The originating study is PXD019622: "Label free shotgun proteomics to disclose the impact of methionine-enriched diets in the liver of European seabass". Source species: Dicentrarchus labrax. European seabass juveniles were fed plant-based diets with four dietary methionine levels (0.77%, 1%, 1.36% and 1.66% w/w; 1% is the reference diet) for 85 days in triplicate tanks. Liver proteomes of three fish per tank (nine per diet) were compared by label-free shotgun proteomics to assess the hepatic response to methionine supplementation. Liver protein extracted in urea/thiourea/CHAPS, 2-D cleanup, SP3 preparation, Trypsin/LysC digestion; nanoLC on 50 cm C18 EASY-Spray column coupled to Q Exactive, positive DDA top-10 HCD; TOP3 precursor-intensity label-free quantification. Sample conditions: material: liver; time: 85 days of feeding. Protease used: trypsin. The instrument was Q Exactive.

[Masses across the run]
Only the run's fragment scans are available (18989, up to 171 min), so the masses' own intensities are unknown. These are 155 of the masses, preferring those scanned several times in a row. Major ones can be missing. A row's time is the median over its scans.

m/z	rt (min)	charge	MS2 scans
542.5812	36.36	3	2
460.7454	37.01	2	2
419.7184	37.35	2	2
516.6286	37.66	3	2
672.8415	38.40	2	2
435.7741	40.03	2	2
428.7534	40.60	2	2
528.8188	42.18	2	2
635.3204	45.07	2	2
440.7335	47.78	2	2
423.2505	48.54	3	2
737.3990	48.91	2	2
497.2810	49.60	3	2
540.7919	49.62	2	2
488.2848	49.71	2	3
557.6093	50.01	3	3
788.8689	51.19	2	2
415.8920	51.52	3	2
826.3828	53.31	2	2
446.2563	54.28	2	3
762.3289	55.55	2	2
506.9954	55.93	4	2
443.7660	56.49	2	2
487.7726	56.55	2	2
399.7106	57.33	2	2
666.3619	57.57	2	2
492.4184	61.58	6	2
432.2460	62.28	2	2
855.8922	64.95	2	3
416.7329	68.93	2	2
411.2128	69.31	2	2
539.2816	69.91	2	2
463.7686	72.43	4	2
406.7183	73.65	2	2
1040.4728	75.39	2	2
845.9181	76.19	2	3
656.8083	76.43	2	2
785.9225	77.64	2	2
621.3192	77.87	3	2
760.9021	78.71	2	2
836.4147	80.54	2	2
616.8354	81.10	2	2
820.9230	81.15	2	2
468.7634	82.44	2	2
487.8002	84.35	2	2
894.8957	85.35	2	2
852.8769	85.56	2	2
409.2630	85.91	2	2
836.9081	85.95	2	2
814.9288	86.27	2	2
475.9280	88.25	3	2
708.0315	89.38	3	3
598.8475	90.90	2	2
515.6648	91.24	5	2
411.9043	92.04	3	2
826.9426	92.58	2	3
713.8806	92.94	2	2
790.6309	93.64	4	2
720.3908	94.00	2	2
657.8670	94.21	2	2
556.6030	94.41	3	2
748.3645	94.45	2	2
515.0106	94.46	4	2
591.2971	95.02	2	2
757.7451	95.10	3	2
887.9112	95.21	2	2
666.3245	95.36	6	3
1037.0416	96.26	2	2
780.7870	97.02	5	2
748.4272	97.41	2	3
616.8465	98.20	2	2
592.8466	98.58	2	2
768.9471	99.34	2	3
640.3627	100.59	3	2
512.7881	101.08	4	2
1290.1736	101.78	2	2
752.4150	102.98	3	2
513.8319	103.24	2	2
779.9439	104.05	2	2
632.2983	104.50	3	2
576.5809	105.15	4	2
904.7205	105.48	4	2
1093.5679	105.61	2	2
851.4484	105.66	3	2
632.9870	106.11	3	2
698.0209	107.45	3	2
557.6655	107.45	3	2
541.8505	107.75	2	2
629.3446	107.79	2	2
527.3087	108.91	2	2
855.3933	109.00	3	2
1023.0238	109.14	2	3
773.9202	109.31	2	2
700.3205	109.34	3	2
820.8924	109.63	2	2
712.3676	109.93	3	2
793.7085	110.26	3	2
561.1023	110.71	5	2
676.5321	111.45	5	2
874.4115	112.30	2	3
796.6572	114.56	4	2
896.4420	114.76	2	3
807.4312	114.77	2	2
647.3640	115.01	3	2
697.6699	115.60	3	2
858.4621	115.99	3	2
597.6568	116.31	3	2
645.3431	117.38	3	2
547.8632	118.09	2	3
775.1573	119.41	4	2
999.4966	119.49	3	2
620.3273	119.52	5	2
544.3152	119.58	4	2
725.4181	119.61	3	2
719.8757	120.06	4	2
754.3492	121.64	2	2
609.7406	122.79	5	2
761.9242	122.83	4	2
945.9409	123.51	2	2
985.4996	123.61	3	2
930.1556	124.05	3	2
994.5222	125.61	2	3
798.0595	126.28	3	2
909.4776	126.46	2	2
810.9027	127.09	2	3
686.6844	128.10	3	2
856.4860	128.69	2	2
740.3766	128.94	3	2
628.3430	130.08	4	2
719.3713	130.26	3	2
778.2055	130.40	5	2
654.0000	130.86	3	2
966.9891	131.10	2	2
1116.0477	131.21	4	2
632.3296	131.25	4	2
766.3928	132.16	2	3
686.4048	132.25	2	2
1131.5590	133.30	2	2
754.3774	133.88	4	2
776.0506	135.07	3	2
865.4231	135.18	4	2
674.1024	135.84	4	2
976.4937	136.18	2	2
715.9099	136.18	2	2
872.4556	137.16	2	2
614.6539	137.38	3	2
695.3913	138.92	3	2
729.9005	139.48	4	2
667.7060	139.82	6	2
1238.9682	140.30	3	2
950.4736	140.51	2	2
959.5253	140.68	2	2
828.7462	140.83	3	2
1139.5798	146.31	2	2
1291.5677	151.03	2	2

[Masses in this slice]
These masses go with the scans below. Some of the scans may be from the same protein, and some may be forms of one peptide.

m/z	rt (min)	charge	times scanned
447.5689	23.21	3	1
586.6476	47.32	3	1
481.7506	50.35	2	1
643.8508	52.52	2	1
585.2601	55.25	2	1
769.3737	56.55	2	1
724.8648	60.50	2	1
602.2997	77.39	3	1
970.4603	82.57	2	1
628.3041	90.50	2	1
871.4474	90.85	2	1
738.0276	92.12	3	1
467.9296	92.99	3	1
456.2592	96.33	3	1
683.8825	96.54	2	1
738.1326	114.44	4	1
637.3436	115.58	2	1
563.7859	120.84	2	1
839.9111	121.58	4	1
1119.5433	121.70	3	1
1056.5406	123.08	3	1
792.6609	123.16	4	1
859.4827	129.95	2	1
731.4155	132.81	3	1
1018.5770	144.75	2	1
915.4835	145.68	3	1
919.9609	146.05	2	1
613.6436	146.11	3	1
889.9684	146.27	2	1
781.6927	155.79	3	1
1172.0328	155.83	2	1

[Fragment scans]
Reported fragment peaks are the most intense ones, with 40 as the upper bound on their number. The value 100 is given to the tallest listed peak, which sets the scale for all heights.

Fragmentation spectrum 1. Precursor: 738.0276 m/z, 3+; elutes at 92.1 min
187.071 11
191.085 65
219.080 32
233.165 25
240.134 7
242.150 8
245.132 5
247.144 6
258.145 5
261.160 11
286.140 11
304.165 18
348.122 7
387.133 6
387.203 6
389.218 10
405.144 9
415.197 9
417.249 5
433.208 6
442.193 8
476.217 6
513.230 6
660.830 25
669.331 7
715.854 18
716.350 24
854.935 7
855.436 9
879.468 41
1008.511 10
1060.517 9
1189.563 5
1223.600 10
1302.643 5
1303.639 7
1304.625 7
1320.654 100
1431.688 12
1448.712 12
Labelled peaks:
1320.654 y11
191.085 a2
879.468 y7
219.080 b2
233.165 int(FI-CO)
660.830 y11(2+)
716.350 y12-NH3(2+)
715.854 y12-H2O(2+)
304.165 int(GVF)
1448.712 y12
1431.688 y12-NH3
261.160 int(FI)
286.140 int(EGV)
187.071 int(EG)
1008.511 y8
389.218 int(FIQ)
1223.600 y10
405.144 b4
855.436 y14(2+) iso1
442.193 int(PSQE)
242.150 int(IQ)
854.935 y14(2+)
669.331 y5
1303.639 y11-H2O iso1
348.122 b3
433.208 int(EGVF)
513.230 y4
247.144 int(VF)
387.133 b4-H2O
1302.643 y11-H2O
417.249 int(GVFI)
Candidates, best first:
* SMEGVFIQPSQEPLRHDEL, probability 99%
Protein: MIR domain-containing protein (sdf2l1, A0A8C4IP12)

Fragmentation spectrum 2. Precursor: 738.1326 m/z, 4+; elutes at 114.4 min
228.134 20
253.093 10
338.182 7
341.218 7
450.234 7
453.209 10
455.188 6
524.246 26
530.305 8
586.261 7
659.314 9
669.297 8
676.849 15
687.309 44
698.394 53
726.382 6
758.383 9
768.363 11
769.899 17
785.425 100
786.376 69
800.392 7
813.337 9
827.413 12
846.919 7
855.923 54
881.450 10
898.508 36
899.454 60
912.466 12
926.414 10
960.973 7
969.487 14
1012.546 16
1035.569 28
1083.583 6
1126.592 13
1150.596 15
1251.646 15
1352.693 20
Labelled peaks:
785.425 y8
786.376 b7
899.454 b8
855.923 y17(2+)
698.394 y7
687.309 b6
898.508 y9
1035.569 y10
524.246 b5
228.134 int(LN)
1352.693 y13
769.899 y15(2+)
1012.546 b9
676.849 y13(2+)
1150.596 y11
1251.646 y12
969.487 y19(2+)
1126.592 b10
827.413 y16(2+)
912.466 y18(2+)
768.363 b7-H2O
253.093 int(HD)
881.450 b8-H2O
453.209 b4
659.314 a6
758.383 a7
669.297 b6-H2O
530.305 y5
450.234 b8(2+)
341.218 int(LLN)
960.973 y19-NH3(2+)
338.182 b3
846.919 y17-H2O(2+)
726.382 y14(2+)
455.188 int(TTDH)
Candidates, best first:
* SIHDAYVLLNLGDSVTTDHISPAGNIAR, probability 99%
Protein: Cytoplasmic aconitate hydratase (A0A8C4E7S4)

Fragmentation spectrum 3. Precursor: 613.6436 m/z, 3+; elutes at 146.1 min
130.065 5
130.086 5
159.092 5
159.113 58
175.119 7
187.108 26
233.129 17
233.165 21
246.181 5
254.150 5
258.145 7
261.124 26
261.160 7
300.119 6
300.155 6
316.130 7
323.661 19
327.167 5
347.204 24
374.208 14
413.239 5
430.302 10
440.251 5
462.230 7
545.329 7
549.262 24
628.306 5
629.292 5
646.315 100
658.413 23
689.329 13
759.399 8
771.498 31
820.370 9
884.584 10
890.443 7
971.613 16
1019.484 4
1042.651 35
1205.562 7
Labelled peaks:
646.315 y6
261.124 int(PY)
549.262 y5
347.204 y3
233.165 a2
323.661 y6(2+)
233.129 int(PY-CO)
374.208 int(PYI)
689.329 int(PYIWE)
820.370 int(PYIWEM)
759.399 y7
175.119 y1
890.443 y8
316.130 int(WE)
1205.562 y10
462.230 y4
261.160 b2
300.119 int(PSD)
159.092 imm. W
629.292 y6-NH3
628.306 y6-H2O
1019.484 y9
Candidates, best first:
* LFPYIWEMLPSDATR, probability 99%
Protein: Alpha-aminoadipic semialdehyde synthase, mitochondrial (aass, A0A8C4FA07)

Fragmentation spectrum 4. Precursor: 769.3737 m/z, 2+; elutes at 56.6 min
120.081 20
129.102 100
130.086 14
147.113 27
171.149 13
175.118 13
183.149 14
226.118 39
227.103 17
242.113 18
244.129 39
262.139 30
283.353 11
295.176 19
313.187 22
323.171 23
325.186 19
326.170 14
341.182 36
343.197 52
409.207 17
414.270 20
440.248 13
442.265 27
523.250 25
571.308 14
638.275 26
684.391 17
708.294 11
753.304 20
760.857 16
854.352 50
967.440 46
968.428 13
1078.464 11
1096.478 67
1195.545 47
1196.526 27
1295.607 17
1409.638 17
Labelled peaks:
129.102 y1-H2O
1096.478 y9
343.197 b3
854.352 y7
1195.545 y10
967.440 y8
226.118 b2-H2O
244.129 b2
262.139 y2
442.265 b4
147.113 y1
638.275 y5
523.250 y4
120.081 imm. F
753.304 y6
414.270 a4
325.186 b3-H2O
409.207 y3
1409.638 y12
684.391 b6
227.103 b2-NH3
760.857 precursor-NH3(2+)
571.308 b5
326.170 b3-NH3
130.086 y1-NH3
1078.464 y9-H2O
Candidates, best first:
* KDVVELTDDNFDK, probability 99%
Protein: Protein disulfide-isomerase A6 (pdia6, A0A8P4GEN7)

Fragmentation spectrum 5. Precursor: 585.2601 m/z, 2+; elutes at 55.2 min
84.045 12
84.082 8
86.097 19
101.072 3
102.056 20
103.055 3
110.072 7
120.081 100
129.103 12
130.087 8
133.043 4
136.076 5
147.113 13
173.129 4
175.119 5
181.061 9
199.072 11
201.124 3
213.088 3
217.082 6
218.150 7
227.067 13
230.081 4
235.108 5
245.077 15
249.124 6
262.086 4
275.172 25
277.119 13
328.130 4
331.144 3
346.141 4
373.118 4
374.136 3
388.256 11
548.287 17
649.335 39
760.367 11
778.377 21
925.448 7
Labelled peaks:
120.081 imm. F
649.335 y6
275.172 y3
778.377 y7
102.056 a1
86.097 imm. L/I
548.287 y5
245.077 b2
277.119 int(FE)
147.113 y1
227.067 b2-H2O
84.045 imm. E-H2O
129.103 y1-H2O
760.367 y7-H2O
388.256 y4
130.087 y1-NH3
84.082 imm. K-NH3
925.448 y8
218.150 y2
217.082 a2
249.124 int(FE-CO)
262.086 int(TC[Carbamidomethyl])
133.043 imm. C(cam)
374.136 b3-H2O
201.124 y2-NH3
331.144 int(C[Carbamidomethyl]LG)
Candidates, best first:
* EDFETC[Carbamidomethyl]LGAK, probability 99%
Protein: Cytoplasmic aconitate hydratase (A0A8C4E7S4)

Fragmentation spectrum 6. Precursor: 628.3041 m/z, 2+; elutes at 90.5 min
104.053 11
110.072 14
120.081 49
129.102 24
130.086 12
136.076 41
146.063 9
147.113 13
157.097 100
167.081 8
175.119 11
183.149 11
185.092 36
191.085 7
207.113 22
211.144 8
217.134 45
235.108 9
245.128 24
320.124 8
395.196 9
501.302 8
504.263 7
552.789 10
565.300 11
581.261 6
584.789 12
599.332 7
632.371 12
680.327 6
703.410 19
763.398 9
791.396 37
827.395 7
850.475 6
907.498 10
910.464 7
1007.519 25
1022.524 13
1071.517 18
Labelled peaks:
157.097 a2
120.081 imm. F
217.134 int(PF-CO)
185.092 b2
1007.519 y9-CH4SO
129.102 y1-H2O
245.128 int(PF)
1071.517 y9
147.113 y1
584.789 y10(2+)
130.086 y1-NH3
565.300 y5
104.053 imm. M
552.789 y10-CH4SO(2+)
763.398 y7-CH4SO
395.196 y3
167.081 b2-H2O
320.124 int(FDG)
501.302 y5-CH4SO
827.395 y7
910.464 y8-CH4SO
680.327 y6
Candidates, best first:
* SPPFFDGLTM[Oxidation]K, probability 99%
Protein: Cytoplasmic aconitate hydratase (A0A8C4E7S4)

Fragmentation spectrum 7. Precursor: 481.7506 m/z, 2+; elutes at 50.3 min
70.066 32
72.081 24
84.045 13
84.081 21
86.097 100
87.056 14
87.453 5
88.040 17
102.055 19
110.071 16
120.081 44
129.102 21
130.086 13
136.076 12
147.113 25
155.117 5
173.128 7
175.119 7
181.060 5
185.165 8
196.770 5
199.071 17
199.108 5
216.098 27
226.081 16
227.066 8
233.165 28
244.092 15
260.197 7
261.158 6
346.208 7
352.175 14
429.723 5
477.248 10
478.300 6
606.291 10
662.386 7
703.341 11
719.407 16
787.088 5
Labelled peaks:
86.097 imm. L/I
120.081 imm. F
70.066 imm. P
233.165 int(FL-CO)
216.098 a2
147.113 y1
129.102 y1-H2O
84.081 imm. K-NH3
102.055 imm. E
719.407 y7
226.081 b2-H2O
244.092 b2
87.056 a1
130.086 y1-NH3
84.045 imm. E-H2O
227.066 b2-NH3
662.386 y6
260.197 y2
478.300 y4
261.158 int(FL)
Candidates, best first:
* NEGPSAFLK, probability 99%
Protein: Mitochondrial glutamate carrier 1 (slc25a22a, A0A8P4G680)

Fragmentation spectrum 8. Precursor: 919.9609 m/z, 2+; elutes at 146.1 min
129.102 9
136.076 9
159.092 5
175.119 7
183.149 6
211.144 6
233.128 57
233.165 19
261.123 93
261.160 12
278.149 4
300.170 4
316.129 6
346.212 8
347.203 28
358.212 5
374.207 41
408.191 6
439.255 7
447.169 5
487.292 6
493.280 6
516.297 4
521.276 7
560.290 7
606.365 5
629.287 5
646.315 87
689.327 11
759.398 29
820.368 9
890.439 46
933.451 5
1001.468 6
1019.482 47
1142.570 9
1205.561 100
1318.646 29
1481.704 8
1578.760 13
The same neutral mass as scan 3, in a different charge state and at about the same time. Recurring here: scan 3's b2, y1, y3, y6, y7, y8, y9 and y10.
Labelled peaks:
1205.561 y10
261.123 int(PY)
646.315 y6
233.128 int(PY-CO)
1019.482 y9
890.439 y8
374.207 int(PYI)
759.398 y7
1318.646 y11
347.203 y3
233.165 a2
1578.760 y13
261.160 b2
689.327 int(PYIWE)
820.368 int(PYIWEM)
136.076 imm. Y
1481.704 y12
175.119 y1
521.276 b4
560.290 int(PYIW)
493.280 a4
316.129 int(WE)
183.149 int(LP-CO)
211.144 int(LP)
408.191 int(FPY)
1001.468 y9-H2O
447.169 int(WEM)
358.212 b3
629.287 y6-NH3
159.092 imm. W
300.170 int(IW)
Candidates, best first:
* LFPYIWEMLPSDATR, probability 99%
Protein: Alpha-aminoadipic semialdehyde synthase, mitochondrial (aass, A0A8C4FA07)

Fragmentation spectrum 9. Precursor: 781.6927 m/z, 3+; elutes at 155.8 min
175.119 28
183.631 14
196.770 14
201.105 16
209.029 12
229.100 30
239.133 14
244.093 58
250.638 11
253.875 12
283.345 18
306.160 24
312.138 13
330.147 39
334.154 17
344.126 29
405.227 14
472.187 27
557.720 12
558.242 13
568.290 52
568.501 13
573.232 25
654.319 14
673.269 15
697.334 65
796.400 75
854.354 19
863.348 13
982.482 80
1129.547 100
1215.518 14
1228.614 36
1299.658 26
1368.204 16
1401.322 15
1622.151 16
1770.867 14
Labelled peaks:
1129.547 y8
982.482 y7
796.400 y6
697.334 y5
244.093 b2
568.290 y4
330.147 int(PMT)
1228.614 y9
229.100 int(PM)
344.126 int(PMD)
175.119 y1
472.187 b4
1299.658 y10
573.232 b5
306.160 y2
334.154 int(FW)
201.105 int(PM-CO)
673.269 int(PMTPMD)
405.227 y3
558.242 int(PMTPM)
312.138 int(PMT-H2O)
Candidates, best first:
* DQPMTPMDQAVFWVEYVMR, probability 99%
Protein: UDP-glucuronosyltransferase (ugt5d1, A0A8C4DWD0)

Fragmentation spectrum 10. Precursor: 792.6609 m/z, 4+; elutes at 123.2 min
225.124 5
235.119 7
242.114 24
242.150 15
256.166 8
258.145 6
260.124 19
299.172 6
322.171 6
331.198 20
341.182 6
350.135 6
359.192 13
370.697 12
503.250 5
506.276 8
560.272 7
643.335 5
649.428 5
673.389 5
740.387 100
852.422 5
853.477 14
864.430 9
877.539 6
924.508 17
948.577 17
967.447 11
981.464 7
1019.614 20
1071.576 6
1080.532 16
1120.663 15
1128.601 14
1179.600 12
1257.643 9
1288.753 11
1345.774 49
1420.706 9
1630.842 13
Labelled peaks:
740.387 y6
242.114 b3-H2O
331.198 a4
260.124 b3
924.508 y8
853.477 y7
1128.601 y10
359.192 b4
1630.842 y14
370.697 y6(2+)
1420.706 y12
1257.643 y11
506.276 y4
256.166 int(GVV)
560.272 int(PIYEG)
235.119 int(PH)
350.135 int(YEG)
341.182 b4-H2O
1071.576 y9
258.145 int(TGV)
322.171 y5(2+)
643.335 y5
503.250 int(PIYE)
Candidates, best first:
* TTGVVLDSGDGVTHVVPIYEGFAIPHSIMR, probability 90%
Protein: Beta-centractin (actr1b, A0A8P4K144)

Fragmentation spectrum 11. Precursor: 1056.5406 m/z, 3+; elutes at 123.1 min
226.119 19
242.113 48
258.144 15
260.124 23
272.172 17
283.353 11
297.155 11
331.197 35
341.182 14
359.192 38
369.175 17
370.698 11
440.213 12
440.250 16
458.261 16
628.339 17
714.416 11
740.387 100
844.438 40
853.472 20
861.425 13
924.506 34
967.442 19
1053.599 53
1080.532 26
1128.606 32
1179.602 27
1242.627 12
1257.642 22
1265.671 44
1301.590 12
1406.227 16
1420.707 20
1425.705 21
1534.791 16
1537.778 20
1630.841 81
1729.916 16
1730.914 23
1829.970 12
Same neutral mass as scan 10, in a different charge state and at about the same time. Shared peaks include scan 10's y6, y6(2+), y7, y8, y10, y11, y12 and y14.
Labelled peaks:
740.387 y6
1630.841 y14
242.113 b3-H2O
359.192 b4
331.197 a4
924.506 y8
1128.606 y10
260.124 b3
1730.914 y15 iso1
1257.642 y11
853.472 y7
1420.707 y12
1537.778 b16
458.261 b5
1729.916 y15
440.250 b5-H2O
258.144 int(TGV)
341.182 b4-H2O
370.698 y6(2+)
Candidates, best first:
* TTGVVLDSGDGVTHVVPIYEGFAIPHSIMR, probability 90%
Protein: Beta-centractin (actr1b, A0A8P4K144)

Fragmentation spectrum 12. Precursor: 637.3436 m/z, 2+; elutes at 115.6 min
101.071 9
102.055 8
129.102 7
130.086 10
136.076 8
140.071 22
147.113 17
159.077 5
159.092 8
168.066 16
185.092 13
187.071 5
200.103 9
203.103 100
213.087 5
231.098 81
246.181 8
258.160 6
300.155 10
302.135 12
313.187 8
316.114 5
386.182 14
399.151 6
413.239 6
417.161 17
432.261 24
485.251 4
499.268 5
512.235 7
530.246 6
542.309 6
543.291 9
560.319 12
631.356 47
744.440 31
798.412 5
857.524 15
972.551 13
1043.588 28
Labelled peaks:
203.103 a2
231.098 b2
631.356 y5
744.440 y6
1043.588 y9
432.261 y3
417.161 b4
147.113 y1
857.524 y7
386.182 int(AQW)
972.551 y8
560.319 y4
302.135 b3
300.155 int(ADL)
130.086 y1-NH3
543.291 y4-NH3
101.071 imm. Q
200.103 int(AQ)
313.187 int(IAQ)
246.181 y2
159.092 imm. W
102.055 imm. E
129.102 y1-H2O
512.235 b5-H2O
399.151 b4-H2O
413.239 int(ADLI)
542.309 y4-H2O
530.246 b5
187.071 int(AD)
159.077 int(AD-CO)
213.087 b2-H2O
499.268 int(IAQW)
316.114 int(EAD)
485.251 int(AQWV)
Candidates, best first:
* TEADLIAQWVK, probability 99%
Protein: Dipeptidyl peptidase 2 (dpp7, A0A8C4DQM6)

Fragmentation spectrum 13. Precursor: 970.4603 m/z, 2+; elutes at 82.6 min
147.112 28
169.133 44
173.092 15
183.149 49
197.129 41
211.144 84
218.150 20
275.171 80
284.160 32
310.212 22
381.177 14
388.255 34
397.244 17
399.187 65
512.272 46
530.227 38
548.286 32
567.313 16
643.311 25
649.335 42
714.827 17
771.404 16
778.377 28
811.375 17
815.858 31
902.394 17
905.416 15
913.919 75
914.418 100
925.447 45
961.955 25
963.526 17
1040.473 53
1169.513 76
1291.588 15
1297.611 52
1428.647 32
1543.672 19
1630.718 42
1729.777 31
Compared with scan 5, this peptide measures about 770.40 Da heavier. Recurring here: that scan's y1, y2, y3, y4, y5, y6, y7 and y8.
Labelled peaks:
914.418 y16(2+) iso1
211.144 b2
275.171 y3
1169.513 y10
913.919 y16(2+)
399.187 int(PVSD)
1040.473 y9
1297.611 y11
183.149 a2
512.272 b5
925.447 y8
169.133 int(PV-CO)
1630.718 y14
649.335 y6
197.129 int(PV)
530.227 int(PVSDM)
388.255 y4
548.286 y5
284.160 int(PVS)
1428.647 y12
815.858 y14(2+)
1729.777 y15
147.112 y1
778.377 y7
643.311 b6
961.955 precursor-NH3(2+)
310.212 b3
218.150 y2
1543.672 y13
714.827 y12(2+)
397.244 b4
771.404 b7
1291.588 b11
Candidates, best first:
* IPVSDMKEDFETC[Carbamidomethyl]LGAK, probability 99%
Protein: Cytoplasmic aconitate hydratase (A0A8C4E7S4)

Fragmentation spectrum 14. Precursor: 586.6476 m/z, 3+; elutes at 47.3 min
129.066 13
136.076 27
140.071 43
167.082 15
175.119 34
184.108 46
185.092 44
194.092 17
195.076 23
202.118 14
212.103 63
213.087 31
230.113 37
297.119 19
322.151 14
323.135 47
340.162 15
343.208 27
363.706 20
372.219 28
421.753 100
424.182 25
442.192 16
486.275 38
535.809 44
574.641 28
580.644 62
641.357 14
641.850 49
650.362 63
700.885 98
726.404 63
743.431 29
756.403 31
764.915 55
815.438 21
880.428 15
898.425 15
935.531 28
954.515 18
Labelled peaks:
421.753 y7(2+)
700.885 y12(2+)
212.103 b2-H2O
726.404 y6-NH3
650.362 y11(2+)
580.644 precursor-H2O(3+)
764.915 y13(2+)
641.850 y11-NH3(2+)
535.809 y9(2+)
486.275 y8(2+)
230.113 b2
175.119 y1
756.403 y13-NH3(2+)
213.087 b2-NH3
743.431 y6
372.219 y6(2+)
343.208 y3
815.438 y14(2+)
363.706 y6-NH3(2+)
954.515 y8-NH3
442.192 b4-NH3
340.162 b3-H2O
898.425 b8-H2O
641.357 y11-H2O(2+)
202.118 a2
Candidates, best first:
* QTQTQTVEVPFRPAR, probability 99%
Protein: Cytoplasmic aconitate hydratase (A0A8C4E7S4)

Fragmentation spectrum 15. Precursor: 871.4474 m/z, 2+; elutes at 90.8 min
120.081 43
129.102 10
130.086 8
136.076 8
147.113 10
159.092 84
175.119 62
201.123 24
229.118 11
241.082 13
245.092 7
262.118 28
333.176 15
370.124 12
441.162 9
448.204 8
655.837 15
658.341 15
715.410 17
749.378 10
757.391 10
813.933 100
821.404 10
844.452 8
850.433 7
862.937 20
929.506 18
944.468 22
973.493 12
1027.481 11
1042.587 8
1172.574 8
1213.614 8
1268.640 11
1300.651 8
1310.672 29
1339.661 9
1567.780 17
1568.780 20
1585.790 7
Labelled peaks:
813.933 y13(2+)
159.092 imm. W
175.119 y1
1310.672 y11-NH3
201.123 a2
862.937 precursor-NH3(2+)
1568.780 b13 iso1
715.410 y6
1567.780 b13
655.837 y11-NH3(2+)
973.493 y8
229.118 b2
1027.481 b8
757.391 y12(2+)
1339.661 b11
844.452 y7
1213.614 y10-NH3
Candidates, best first:
* DIWPTREEIQAVER, probability 99%
Protein: Cytoplasmic aconitate hydratase (A0A8C4E7S4)

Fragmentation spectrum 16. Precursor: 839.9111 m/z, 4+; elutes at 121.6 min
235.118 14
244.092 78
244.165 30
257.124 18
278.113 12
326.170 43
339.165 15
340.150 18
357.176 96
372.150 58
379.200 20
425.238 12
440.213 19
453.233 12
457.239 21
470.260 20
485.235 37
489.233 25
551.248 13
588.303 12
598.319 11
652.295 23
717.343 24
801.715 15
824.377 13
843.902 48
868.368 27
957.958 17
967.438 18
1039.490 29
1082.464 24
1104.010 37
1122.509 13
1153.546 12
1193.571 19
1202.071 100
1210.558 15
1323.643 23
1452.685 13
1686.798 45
Labelled peaks:
1202.071 y21(2+)
357.176 int(QDI)
244.092 int(QD)
372.150 b4
843.902 y15(2+)
1686.798 y15
326.170 int(PVE)
1104.010 y19(2+)
485.235 b5
1039.490 y18(2+)
868.368 y8
489.233 int(PVEY)
1082.464 y10
717.343 int(PVEYVE)
1323.643 y12
652.295 y6
457.239 a5
379.200 y3
470.260 int(QDIL)
257.124 b3
967.438 y9
957.958 y17(2+)
801.715 y21(3+)
1210.558 y11
235.118 int(PH)
824.377 b8-NH3
1452.685 y13
551.248 y5
588.303 int(PVEYV)
1153.546 y20(2+)
598.319 b6
Candidates, best first:
* GAQDILNELPVEYVEPHELKDVSETGDMTK, probability 99%
Protein: Alpha-aminoadipic semialdehyde synthase, mitochondrial (aass, A0A8C4FA07)

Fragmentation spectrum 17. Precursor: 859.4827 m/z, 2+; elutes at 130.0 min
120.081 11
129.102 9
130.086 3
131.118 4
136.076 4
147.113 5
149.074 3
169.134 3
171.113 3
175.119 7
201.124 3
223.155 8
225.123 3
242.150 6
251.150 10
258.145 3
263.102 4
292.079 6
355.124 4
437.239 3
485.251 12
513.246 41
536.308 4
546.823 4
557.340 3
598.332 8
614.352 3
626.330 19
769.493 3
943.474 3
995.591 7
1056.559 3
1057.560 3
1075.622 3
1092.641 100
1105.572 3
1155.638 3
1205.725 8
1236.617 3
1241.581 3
Labelled peaks:
1092.641 y10
513.246 b4
626.330 b5
485.251 a4
120.081 imm. F
251.150 int(LH)
1205.725 y11
598.332 a5
223.155 int(LH-CO)
175.119 y1
995.591 y9
263.102 b2
546.823 y10(2+)
536.308 int(PPEIV)
769.493 y7
1075.622 y10-NH3
557.340 y5
437.239 int(LPPE)
Candidates, best first:
* DFLHLPPEIVPATLR, probability 99%
Protein: Ribosomal protein S10 (A0A8C4E0Q4)

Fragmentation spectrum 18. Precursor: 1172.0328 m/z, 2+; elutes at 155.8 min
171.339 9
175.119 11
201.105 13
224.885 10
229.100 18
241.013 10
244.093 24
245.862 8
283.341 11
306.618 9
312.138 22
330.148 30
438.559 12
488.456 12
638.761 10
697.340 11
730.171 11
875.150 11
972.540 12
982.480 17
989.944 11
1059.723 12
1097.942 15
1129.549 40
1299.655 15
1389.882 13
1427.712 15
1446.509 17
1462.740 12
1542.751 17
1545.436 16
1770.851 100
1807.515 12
Same neutral mass as scan 9, at another charge and at about the same time. The peaks in common include that scan's b2, y1, y5, y7, y8 and y10.
Labelled peaks:
1129.549 y8
330.148 int(PMT)
244.093 b2
312.138 int(PMT-H2O)
229.100 int(PM)
982.480 y7
1542.751 y12
1427.712 y11
1299.655 y10
201.105 int(PM-CO)
175.119 y1
697.340 y5
Candidates, best first:
* DQPMTPMDQAVFWVEYVMR, probability 99%
Protein: UDP-glucuronosyltransferase (ugt5d1, A0A8C4DWD0)

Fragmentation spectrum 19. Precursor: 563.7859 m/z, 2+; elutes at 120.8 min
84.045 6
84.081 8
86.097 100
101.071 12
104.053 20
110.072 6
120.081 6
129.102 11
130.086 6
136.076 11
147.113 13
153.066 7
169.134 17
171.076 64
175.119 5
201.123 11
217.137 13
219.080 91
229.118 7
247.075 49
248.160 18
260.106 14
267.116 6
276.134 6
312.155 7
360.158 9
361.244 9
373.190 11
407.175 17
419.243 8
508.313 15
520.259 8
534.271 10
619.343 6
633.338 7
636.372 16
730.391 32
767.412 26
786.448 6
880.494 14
Labelled peaks:
86.097 imm. L/I
219.080 a2
247.075 b2
767.412 y6
104.053 imm. M
248.160 y2
407.175 int(MQF)
636.372 y5
508.313 y4
260.106 int(MQ)
880.494 y7
147.113 y1
101.071 imm. Q
373.190 int(LMQ)
129.102 y1-H2O
361.244 y3
360.158 b3
520.259 int(LMQF)
84.081 imm. K-NH3
619.343 y5-NH3
276.134 int(QF)
84.045 imm. Q-NH3
130.086 y1-NH3
120.081 imm. F
Candidates, best first:
* DMLMQFITK, probability 99%
Protein: Dynamin-2 (dnm2a, A0A8C4EHB9)

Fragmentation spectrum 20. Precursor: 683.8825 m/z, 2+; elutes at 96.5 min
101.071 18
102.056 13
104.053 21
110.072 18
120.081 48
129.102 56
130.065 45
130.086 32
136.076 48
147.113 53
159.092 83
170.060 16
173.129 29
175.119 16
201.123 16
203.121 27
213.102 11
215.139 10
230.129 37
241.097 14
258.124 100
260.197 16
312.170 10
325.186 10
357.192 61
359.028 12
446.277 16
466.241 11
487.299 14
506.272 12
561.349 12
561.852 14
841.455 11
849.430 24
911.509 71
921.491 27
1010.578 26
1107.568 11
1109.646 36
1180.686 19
Labelled peaks:
258.124 b2
159.092 imm. W
911.509 y7
357.192 b3
129.102 y1-H2O
147.113 y1
230.129 a2
1109.646 y9
130.086 y1-NH3
921.491 b8
1010.578 y8
1180.686 y10
446.277 y3
260.197 y2
1107.568 b9
466.241 int(PRPD)
Candidates, best first:
* WAVVPRPDWLK, probability 99%
Protein: Dipeptidyl peptidase 2 (dpp7, A0A8C4DQM6)

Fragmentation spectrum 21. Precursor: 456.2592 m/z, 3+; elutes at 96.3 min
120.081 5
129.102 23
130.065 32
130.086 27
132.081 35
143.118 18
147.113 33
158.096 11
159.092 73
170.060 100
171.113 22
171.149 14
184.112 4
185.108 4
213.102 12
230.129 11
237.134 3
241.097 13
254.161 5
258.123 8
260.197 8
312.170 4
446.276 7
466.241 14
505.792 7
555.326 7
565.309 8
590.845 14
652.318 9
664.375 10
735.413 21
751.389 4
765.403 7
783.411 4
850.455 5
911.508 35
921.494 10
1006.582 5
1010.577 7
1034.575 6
The same neutral mass as scan 20, in a different charge state and at about the same time. Recurring here: that scan's b2, b8, y1, y2, y3, y7 and y8.
Labelled peaks:
159.092 imm. W
911.508 y7
147.113 y1
130.086 y1-NH3
129.102 y1-H2O
590.845 y10(2+)
466.241 int(PRPD)
230.129 a2
921.494 b8
652.318 int(PRPDW)
260.197 y2
258.123 b2
446.276 y3
505.792 y8(2+)
555.326 y9(2+)
1010.577 y8
765.403 int(PRPDWL)
Candidates, best first:
* WAVVPRPDWLK, probability 99%
Protein: Dipeptidyl peptidase 2 (dpp7, A0A8C4DQM6)

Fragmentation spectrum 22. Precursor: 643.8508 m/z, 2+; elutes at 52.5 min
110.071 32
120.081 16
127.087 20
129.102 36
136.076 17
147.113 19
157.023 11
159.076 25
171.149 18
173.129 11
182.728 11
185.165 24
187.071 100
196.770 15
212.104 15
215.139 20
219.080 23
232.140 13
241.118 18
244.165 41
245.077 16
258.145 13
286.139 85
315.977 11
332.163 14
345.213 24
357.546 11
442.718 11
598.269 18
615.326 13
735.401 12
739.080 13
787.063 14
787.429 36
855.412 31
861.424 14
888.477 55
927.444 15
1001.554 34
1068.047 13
Labelled peaks:
187.071 b2
286.139 b3
888.477 y9
244.165 y2
787.429 y8
129.102 y1-H2O
1001.554 y10
159.076 a2
345.213 y3
215.139 int(IT)
147.113 y1
258.145 a3
Candidates, best first:
* DAVITSNGALTPK, probability 99%
Protein: Alpha-aminoadipic semialdehyde synthase, mitochondrial (aass, A0A8C4FA07)

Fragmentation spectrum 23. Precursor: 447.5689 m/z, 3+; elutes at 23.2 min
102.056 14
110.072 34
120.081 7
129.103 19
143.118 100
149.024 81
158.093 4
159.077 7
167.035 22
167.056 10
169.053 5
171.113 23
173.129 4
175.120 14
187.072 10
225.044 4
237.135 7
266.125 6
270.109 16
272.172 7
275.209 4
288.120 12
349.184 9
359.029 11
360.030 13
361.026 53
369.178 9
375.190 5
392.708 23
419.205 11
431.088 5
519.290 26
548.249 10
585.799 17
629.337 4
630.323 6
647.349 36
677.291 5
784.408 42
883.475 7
Labelled peaks:
143.118 a2
784.408 y7
647.349 y6
110.072 imm. H
519.290 y5
392.708 y7(2+)
171.113 b2
585.799 y11(2+)
270.109 int(DAT-H2O)
175.120 y1
288.120 int(DAT)
187.072 int(DA)
349.184 y3
883.475 y8
159.077 int(DA-CO)
237.135 int(VH)
266.125 int(HQ)
630.323 y6-NH3
158.093 y1-NH3
629.337 y6-H2O
Candidates, best first:
* AVDATVHQAVSSR, probability 99%
Protein: Protein disulfide-isomerase A6 (pdia6, A0A8P4GEN7)

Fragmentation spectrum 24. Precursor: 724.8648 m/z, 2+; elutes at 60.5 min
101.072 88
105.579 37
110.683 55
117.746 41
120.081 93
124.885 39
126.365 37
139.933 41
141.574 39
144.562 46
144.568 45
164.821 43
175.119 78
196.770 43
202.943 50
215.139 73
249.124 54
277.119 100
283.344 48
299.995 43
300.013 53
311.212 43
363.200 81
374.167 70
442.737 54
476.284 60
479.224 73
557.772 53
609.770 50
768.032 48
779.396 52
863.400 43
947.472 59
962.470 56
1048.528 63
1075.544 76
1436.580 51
Labelled peaks:
363.200 y3
175.119 y1
215.139 a2
1048.528 y9
476.284 y4
947.472 y8
Candidates, best first:
* ELGTTDNEILTSR, probability 85%
Protein: Polyribonucleotide nucleotidyltransferase 1, mitochondrial (LOC127379393, A0A8P4GA33)

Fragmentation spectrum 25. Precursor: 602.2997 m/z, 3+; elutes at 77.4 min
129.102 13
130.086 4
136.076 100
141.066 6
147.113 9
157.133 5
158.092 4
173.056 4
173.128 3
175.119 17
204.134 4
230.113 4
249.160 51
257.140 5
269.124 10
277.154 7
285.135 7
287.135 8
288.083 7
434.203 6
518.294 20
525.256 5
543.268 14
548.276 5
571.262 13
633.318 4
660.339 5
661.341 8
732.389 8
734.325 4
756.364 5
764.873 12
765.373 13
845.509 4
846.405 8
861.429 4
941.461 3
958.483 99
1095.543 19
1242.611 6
Labelled peaks:
136.076 imm. Y
958.483 y8
249.160 a2
518.294 y4
1095.543 y9
175.119 y1
765.373 y13(2+) iso1
764.873 y13(2+)
287.135 y2-NH3
732.389 y6
846.405 y14(2+)
285.135 int(FH)
277.154 b2
1242.611 y10
434.203 int(GTQF)
548.276 y9(2+)
756.364 y13-NH3(2+)
257.140 int(FH-CO)
633.318 y5
158.092 y1-NH3
861.429 y7
230.113 int(TQ)
941.461 y8-NH3
Candidates, best first:
* LYGTQFHPEVDLTER, probability 99%
Protein: GMP synthase [glutamine-hydrolyzing] (gmps, A0A8C4DA96)

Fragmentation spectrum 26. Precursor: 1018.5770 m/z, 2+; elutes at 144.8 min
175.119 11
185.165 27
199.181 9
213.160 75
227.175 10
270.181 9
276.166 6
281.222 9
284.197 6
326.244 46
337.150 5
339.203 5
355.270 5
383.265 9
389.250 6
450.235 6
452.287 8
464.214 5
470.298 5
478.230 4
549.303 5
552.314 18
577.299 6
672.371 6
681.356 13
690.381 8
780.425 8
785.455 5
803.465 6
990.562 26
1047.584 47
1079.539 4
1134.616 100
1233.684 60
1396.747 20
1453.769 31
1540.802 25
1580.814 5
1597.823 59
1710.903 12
Labelled peaks:
1134.616 y10
213.160 b2
1233.684 y11
1597.823 y15
1047.584 y9
326.244 b3
1453.769 y13
185.165 a2
990.562 y8
1540.802 y14
1396.747 y12
552.314 y4
681.356 y5
1710.903 y16
175.119 y1
227.175 int(LL)
199.181 int(LL-CO)
780.425 y6
389.250 y3
276.166 y2
803.465 b8
284.197 int(LLG)
785.455 b8-H2O
Candidates, best first:
* VLLLGSGYVSGPIVEYLTR, probability 99%
Protein: Alpha-aminoadipic semialdehyde synthase, mitochondrial (aass, A0A8C4FA07)

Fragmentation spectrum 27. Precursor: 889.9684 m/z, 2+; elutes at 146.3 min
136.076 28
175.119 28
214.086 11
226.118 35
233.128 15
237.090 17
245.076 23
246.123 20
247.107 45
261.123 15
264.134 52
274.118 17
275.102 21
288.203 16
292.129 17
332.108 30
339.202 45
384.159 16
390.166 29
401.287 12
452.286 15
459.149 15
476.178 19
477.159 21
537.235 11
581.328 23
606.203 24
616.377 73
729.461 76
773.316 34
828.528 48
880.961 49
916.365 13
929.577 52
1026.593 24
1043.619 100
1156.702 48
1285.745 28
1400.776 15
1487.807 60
Labelled peaks:
1043.619 y9
729.461 y6
616.377 y5
1487.807 y13
264.134 a2
929.577 y8
880.961 precursor-H2O(2+)
1156.702 y10
828.528 y7
332.108 int(SDE)
136.076 imm. Y
175.119 y1
1285.745 y11
606.203 b5-NH3
1026.593 y9-NH3
245.076 int(DE)
477.159 b4-NH3
275.102 b2-NH3
476.178 b4-H2O
292.129 b2
274.118 b2-H2O
288.203 y2
1400.776 y12
401.287 y3
Candidates, best first:
* QYSDELNTVISQLLR, probability 99%
Protein: PX domain-containing protein (snx4, A0A8C4EZA6)

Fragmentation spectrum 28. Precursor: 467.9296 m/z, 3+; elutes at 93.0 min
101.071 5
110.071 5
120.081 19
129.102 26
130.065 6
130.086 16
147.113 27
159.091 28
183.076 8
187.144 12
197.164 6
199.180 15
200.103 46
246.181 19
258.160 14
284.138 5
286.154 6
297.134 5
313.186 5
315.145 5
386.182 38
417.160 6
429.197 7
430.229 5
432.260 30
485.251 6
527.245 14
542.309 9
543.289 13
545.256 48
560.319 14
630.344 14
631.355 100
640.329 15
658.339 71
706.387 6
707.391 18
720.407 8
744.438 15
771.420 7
Against scan 12, the neutral mass is about 128.09 Da heavier. Shared peaks include scan 12's y1, y2, y3, y4, y5 and y6. Moved by the same mass: that scan's b3 to 430.229 (b4 here), b4 to 545.256 (b5 here), b5 to 658.339 (b6 here).
Labelled peaks:
631.355 y5
658.339 b6
545.256 b5
200.103 int(AQ)
386.182 int(AQW)
432.260 y3
159.091 imm. W
147.113 y1
129.102 y1-H2O
246.181 y2
130.086 y1-NH3
640.329 b6-H2O
744.438 y6
630.344 a6
560.319 y4
527.245 b5-H2O
258.160 int(WV-CO)
543.289 y4-NH3
542.309 y4-H2O
771.420 b7
429.197 int(EADL)
417.160 int(TEAD)
485.251 int(AQWV)
286.154 int(WV)
313.186 int(IAQ)
101.071 imm. Q
430.229 b4
315.145 int(QW)
Candidates, best first:
* KTEADLIAQWVK, probability 99%
Protein: Dipeptidyl peptidase 2 (dpp7, A0A8C4DQM6)

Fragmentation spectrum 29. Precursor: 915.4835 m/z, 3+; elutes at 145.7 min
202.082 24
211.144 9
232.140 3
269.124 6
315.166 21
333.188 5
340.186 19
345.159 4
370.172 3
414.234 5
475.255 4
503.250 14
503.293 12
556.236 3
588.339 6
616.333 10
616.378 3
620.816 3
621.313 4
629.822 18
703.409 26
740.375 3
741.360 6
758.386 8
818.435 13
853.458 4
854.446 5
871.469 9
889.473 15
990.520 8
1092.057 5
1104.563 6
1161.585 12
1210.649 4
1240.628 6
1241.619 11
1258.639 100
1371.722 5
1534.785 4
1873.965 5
Labelled peaks:
1258.639 y13
703.409 y7
202.082 b2
315.166 b3
340.186 int(PLE)
629.822 y13(2+)
889.473 y9
503.250 int(PLEY)
818.435 y8
1161.585 y12
503.293 y5
1241.619 y13-NH3
616.333 int(PLEYL)
871.469 b9
211.144 int(IP)
990.520 y10
758.386 b8
1240.628 y13-H2O
269.124 int(PGN)
741.360 b8-NH3
1104.563 y11
1371.722 y14
854.446 b9-NH3
333.188 y3
1873.965 y18
414.234 b4
1534.785 y15
1210.649 b12
621.313 y13-NH3(2+)
853.458 b9-H2O
345.159 int(VGMG)
616.378 y6
620.816 y13-H2O(2+)
740.375 b8-H2O
232.140 y2
556.236 int(PGNTAD)
370.172 int(PGNT)
Candidates, best first:
* SNLVGMGVIPLEYLPGNTADSLGLTGR, probability 99%
Protein: Cytoplasmic aconitate hydratase (A0A8C4E7S4)

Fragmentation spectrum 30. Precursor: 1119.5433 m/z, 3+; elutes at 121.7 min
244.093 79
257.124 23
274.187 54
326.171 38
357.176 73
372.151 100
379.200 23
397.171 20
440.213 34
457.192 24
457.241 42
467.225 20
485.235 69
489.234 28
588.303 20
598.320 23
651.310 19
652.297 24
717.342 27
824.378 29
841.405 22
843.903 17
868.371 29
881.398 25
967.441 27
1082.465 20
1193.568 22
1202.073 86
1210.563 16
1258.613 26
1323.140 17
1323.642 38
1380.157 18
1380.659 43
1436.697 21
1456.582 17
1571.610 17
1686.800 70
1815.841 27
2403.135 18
The same neutral mass as scan 16, at another charge and at about the same time. Shared peaks include scan 16's y8, y9, y10, y11, y12, y15, y15(2+) and y21(2+).
Labelled peaks:
372.151 b4
1202.073 y21(2+)
244.093 int(QD)
357.176 int(QDI)
1686.800 y15
485.235 b5
1380.659 y24(2+) iso1
457.241 a5
326.171 int(PVE)
1323.642 y12
824.378 b8-NH3
868.371 y8
489.234 int(PVEY)
967.441 y9
717.342 int(PVEYVE)
1815.841 y16
1258.613 y22(2+)
652.297 y6
257.124 b3
379.200 y3
598.320 b6
841.405 b8
1193.568 y21-NH3(2+)
1436.697 y25(2+)
588.303 int(PVEYV)
1082.465 y10
467.225 b5-H2O
1380.157 y24(2+)
2403.135 y21
843.903 y15(2+)
1323.140 y23(2+)
1210.563 y11
Candidates, best first:
* GAQDILNELPVEYVEPHELKDVSETGDMTK, probability 99%
Protein: Alpha-aminoadipic semialdehyde synthase, mitochondrial (aass, A0A8C4FA07)

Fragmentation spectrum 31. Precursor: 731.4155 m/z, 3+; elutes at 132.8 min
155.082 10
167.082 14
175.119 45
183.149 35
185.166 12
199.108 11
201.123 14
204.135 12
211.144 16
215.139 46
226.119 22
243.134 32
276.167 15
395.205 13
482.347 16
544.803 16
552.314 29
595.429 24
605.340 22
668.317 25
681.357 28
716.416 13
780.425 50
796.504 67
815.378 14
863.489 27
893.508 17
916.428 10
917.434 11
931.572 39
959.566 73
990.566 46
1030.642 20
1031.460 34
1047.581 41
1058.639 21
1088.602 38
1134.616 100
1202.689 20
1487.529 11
Against scan 26, this peptide measures about 156.09 Da heavier. Shared peaks include that scan's y1, y2, y4, y5, y6, y8, y9 and y10. Moved by the same mass: scan 26's b8 to 959.566 (b9 here).
Labelled peaks:
1134.616 y10
959.566 b9
796.504 b8
780.425 y6
990.566 y8
215.139 int(LT)
175.119 y1
1047.581 y9
931.572 a9
183.149 int(PI-CO)
552.314 y4
681.357 y5
595.429 b5
1058.639 b10
1030.642 a10
1202.689 b12
893.508 y7
482.347 b4
211.144 int(PI)
276.167 y2
155.082 int(GP)
Candidates, best first:
* RVLLLGSGYVSGPIVEYLTR, probability 90%
Protein: Alpha-aminoadipic semialdehyde synthase, mitochondrial (aass, A0A8C4FA07)

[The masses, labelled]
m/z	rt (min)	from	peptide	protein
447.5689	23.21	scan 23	AVDATVHQAVSSR	pdia6
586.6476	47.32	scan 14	QTQTQTVEVPFRPAR	Cytoplasmic aconitate hydratase (A0A8C4E7S4)
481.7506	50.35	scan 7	NEGPSAFLK	slc25a22a
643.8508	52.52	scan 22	DAVITSNGALTPK	aass
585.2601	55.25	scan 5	EDFETC[Carbamidomethyl]LGAK	Cytoplasmic aconitate hydratase (A0A8C4E7S4)
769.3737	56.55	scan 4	KDVVELTDDNFDK	pdia6
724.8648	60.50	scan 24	ELGTTDNEILTSR	Polyribonucleotide nucleotidyltransferase 1, mitochondrial (A0A8P4GA33)
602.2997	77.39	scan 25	LYGTQFHPEVDLTER	gmps
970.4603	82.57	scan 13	IPVSDMKEDFETC[Carbamidomethyl]LGAK	Cytoplasmic aconitate hydratase (A0A8C4E7S4)
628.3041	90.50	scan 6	SPPFFDGLTM[Oxidation]K	Cytoplasmic aconitate hydratase (A0A8C4E7S4)
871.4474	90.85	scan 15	DIWPTREEIQAVER	Cytoplasmic aconitate hydratase (A0A8C4E7S4)
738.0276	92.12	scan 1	SMEGVFIQPSQEPLRHDEL	sdf2l1
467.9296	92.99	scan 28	KTEADLIAQWVK	dpp7
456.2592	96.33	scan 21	WAVVPRPDWLK	dpp7
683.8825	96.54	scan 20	WAVVPRPDWLK	dpp7
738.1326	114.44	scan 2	SIHDAYVLLNLGDSVTTDHISPAGNIAR	Cytoplasmic aconitate hydratase (A0A8C4E7S4)
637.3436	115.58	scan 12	TEADLIAQWVK	dpp7
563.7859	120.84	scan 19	DMLMQFITK	dnm2a
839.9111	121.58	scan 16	GAQDILNELPVEYVEPHELKDVSETGDMTK	aass
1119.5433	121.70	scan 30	GAQDILNELPVEYVEPHELKDVSETGDMTK	aass
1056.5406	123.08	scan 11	TTGVVLDSGDGVTHVVPIYEGFAIPHSIMR	actr1b
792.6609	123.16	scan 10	TTGVVLDSGDGVTHVVPIYEGFAIPHSIMR	actr1b
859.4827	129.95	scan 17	DFLHLPPEIVPATLR	Ribosomal protein S10 (A0A8C4E0Q4)
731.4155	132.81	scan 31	RVLLLGSGYVSGPIVEYLTR	aass
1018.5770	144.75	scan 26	VLLLGSGYVSGPIVEYLTR	aass
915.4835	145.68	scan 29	SNLVGMGVIPLEYLPGNTADSLGLTGR	Cytoplasmic aconitate hydratase (A0A8C4E7S4)
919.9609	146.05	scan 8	LFPYIWEMLPSDATR	aass
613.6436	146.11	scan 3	LFPYIWEMLPSDATR	aass
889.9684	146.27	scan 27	QYSDELNTVISQLLR	snx4
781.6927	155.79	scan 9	DQPMTPMDQAVFWVEYVMR	ugt5d1
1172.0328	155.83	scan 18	DQPMTPMDQAVFWVEYVMR	ugt5d1

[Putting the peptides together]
- Scans 2, 5, 6, 13, 14, 15 and 29: 7 peptides of Cytoplasmic aconitate hydratase (A0A8C4E7S4). These scans cover residues 72-86, 396-412, 604-617, 661-671, 677-704 and 822-848 of its 906 residues.
- Scans 3, 8, 16, 22, 26, 30 and 31: 5 peptides of Alpha-aminoadipic semialdehyde synthase, mitochondrial (aass, A0A8C4FA07). These scans cover residues 233-262, 432-446, 459-471 and 495-514 of its 940 residues.
- Scans 4 and 23: 2 peptides of Protein disulfide-isomerase A6 (pdia6, A0A8P4GEN7). These scans cover residues 169-181 and 228-240 of its 450 residues.
- Scans 12, 20, 21 and 28: 3 peptides of Dipeptidyl peptidase 2 (dpp7, A0A8C4DQM6). These scans cover residues 397-407 and 474-485 of its 495 residues.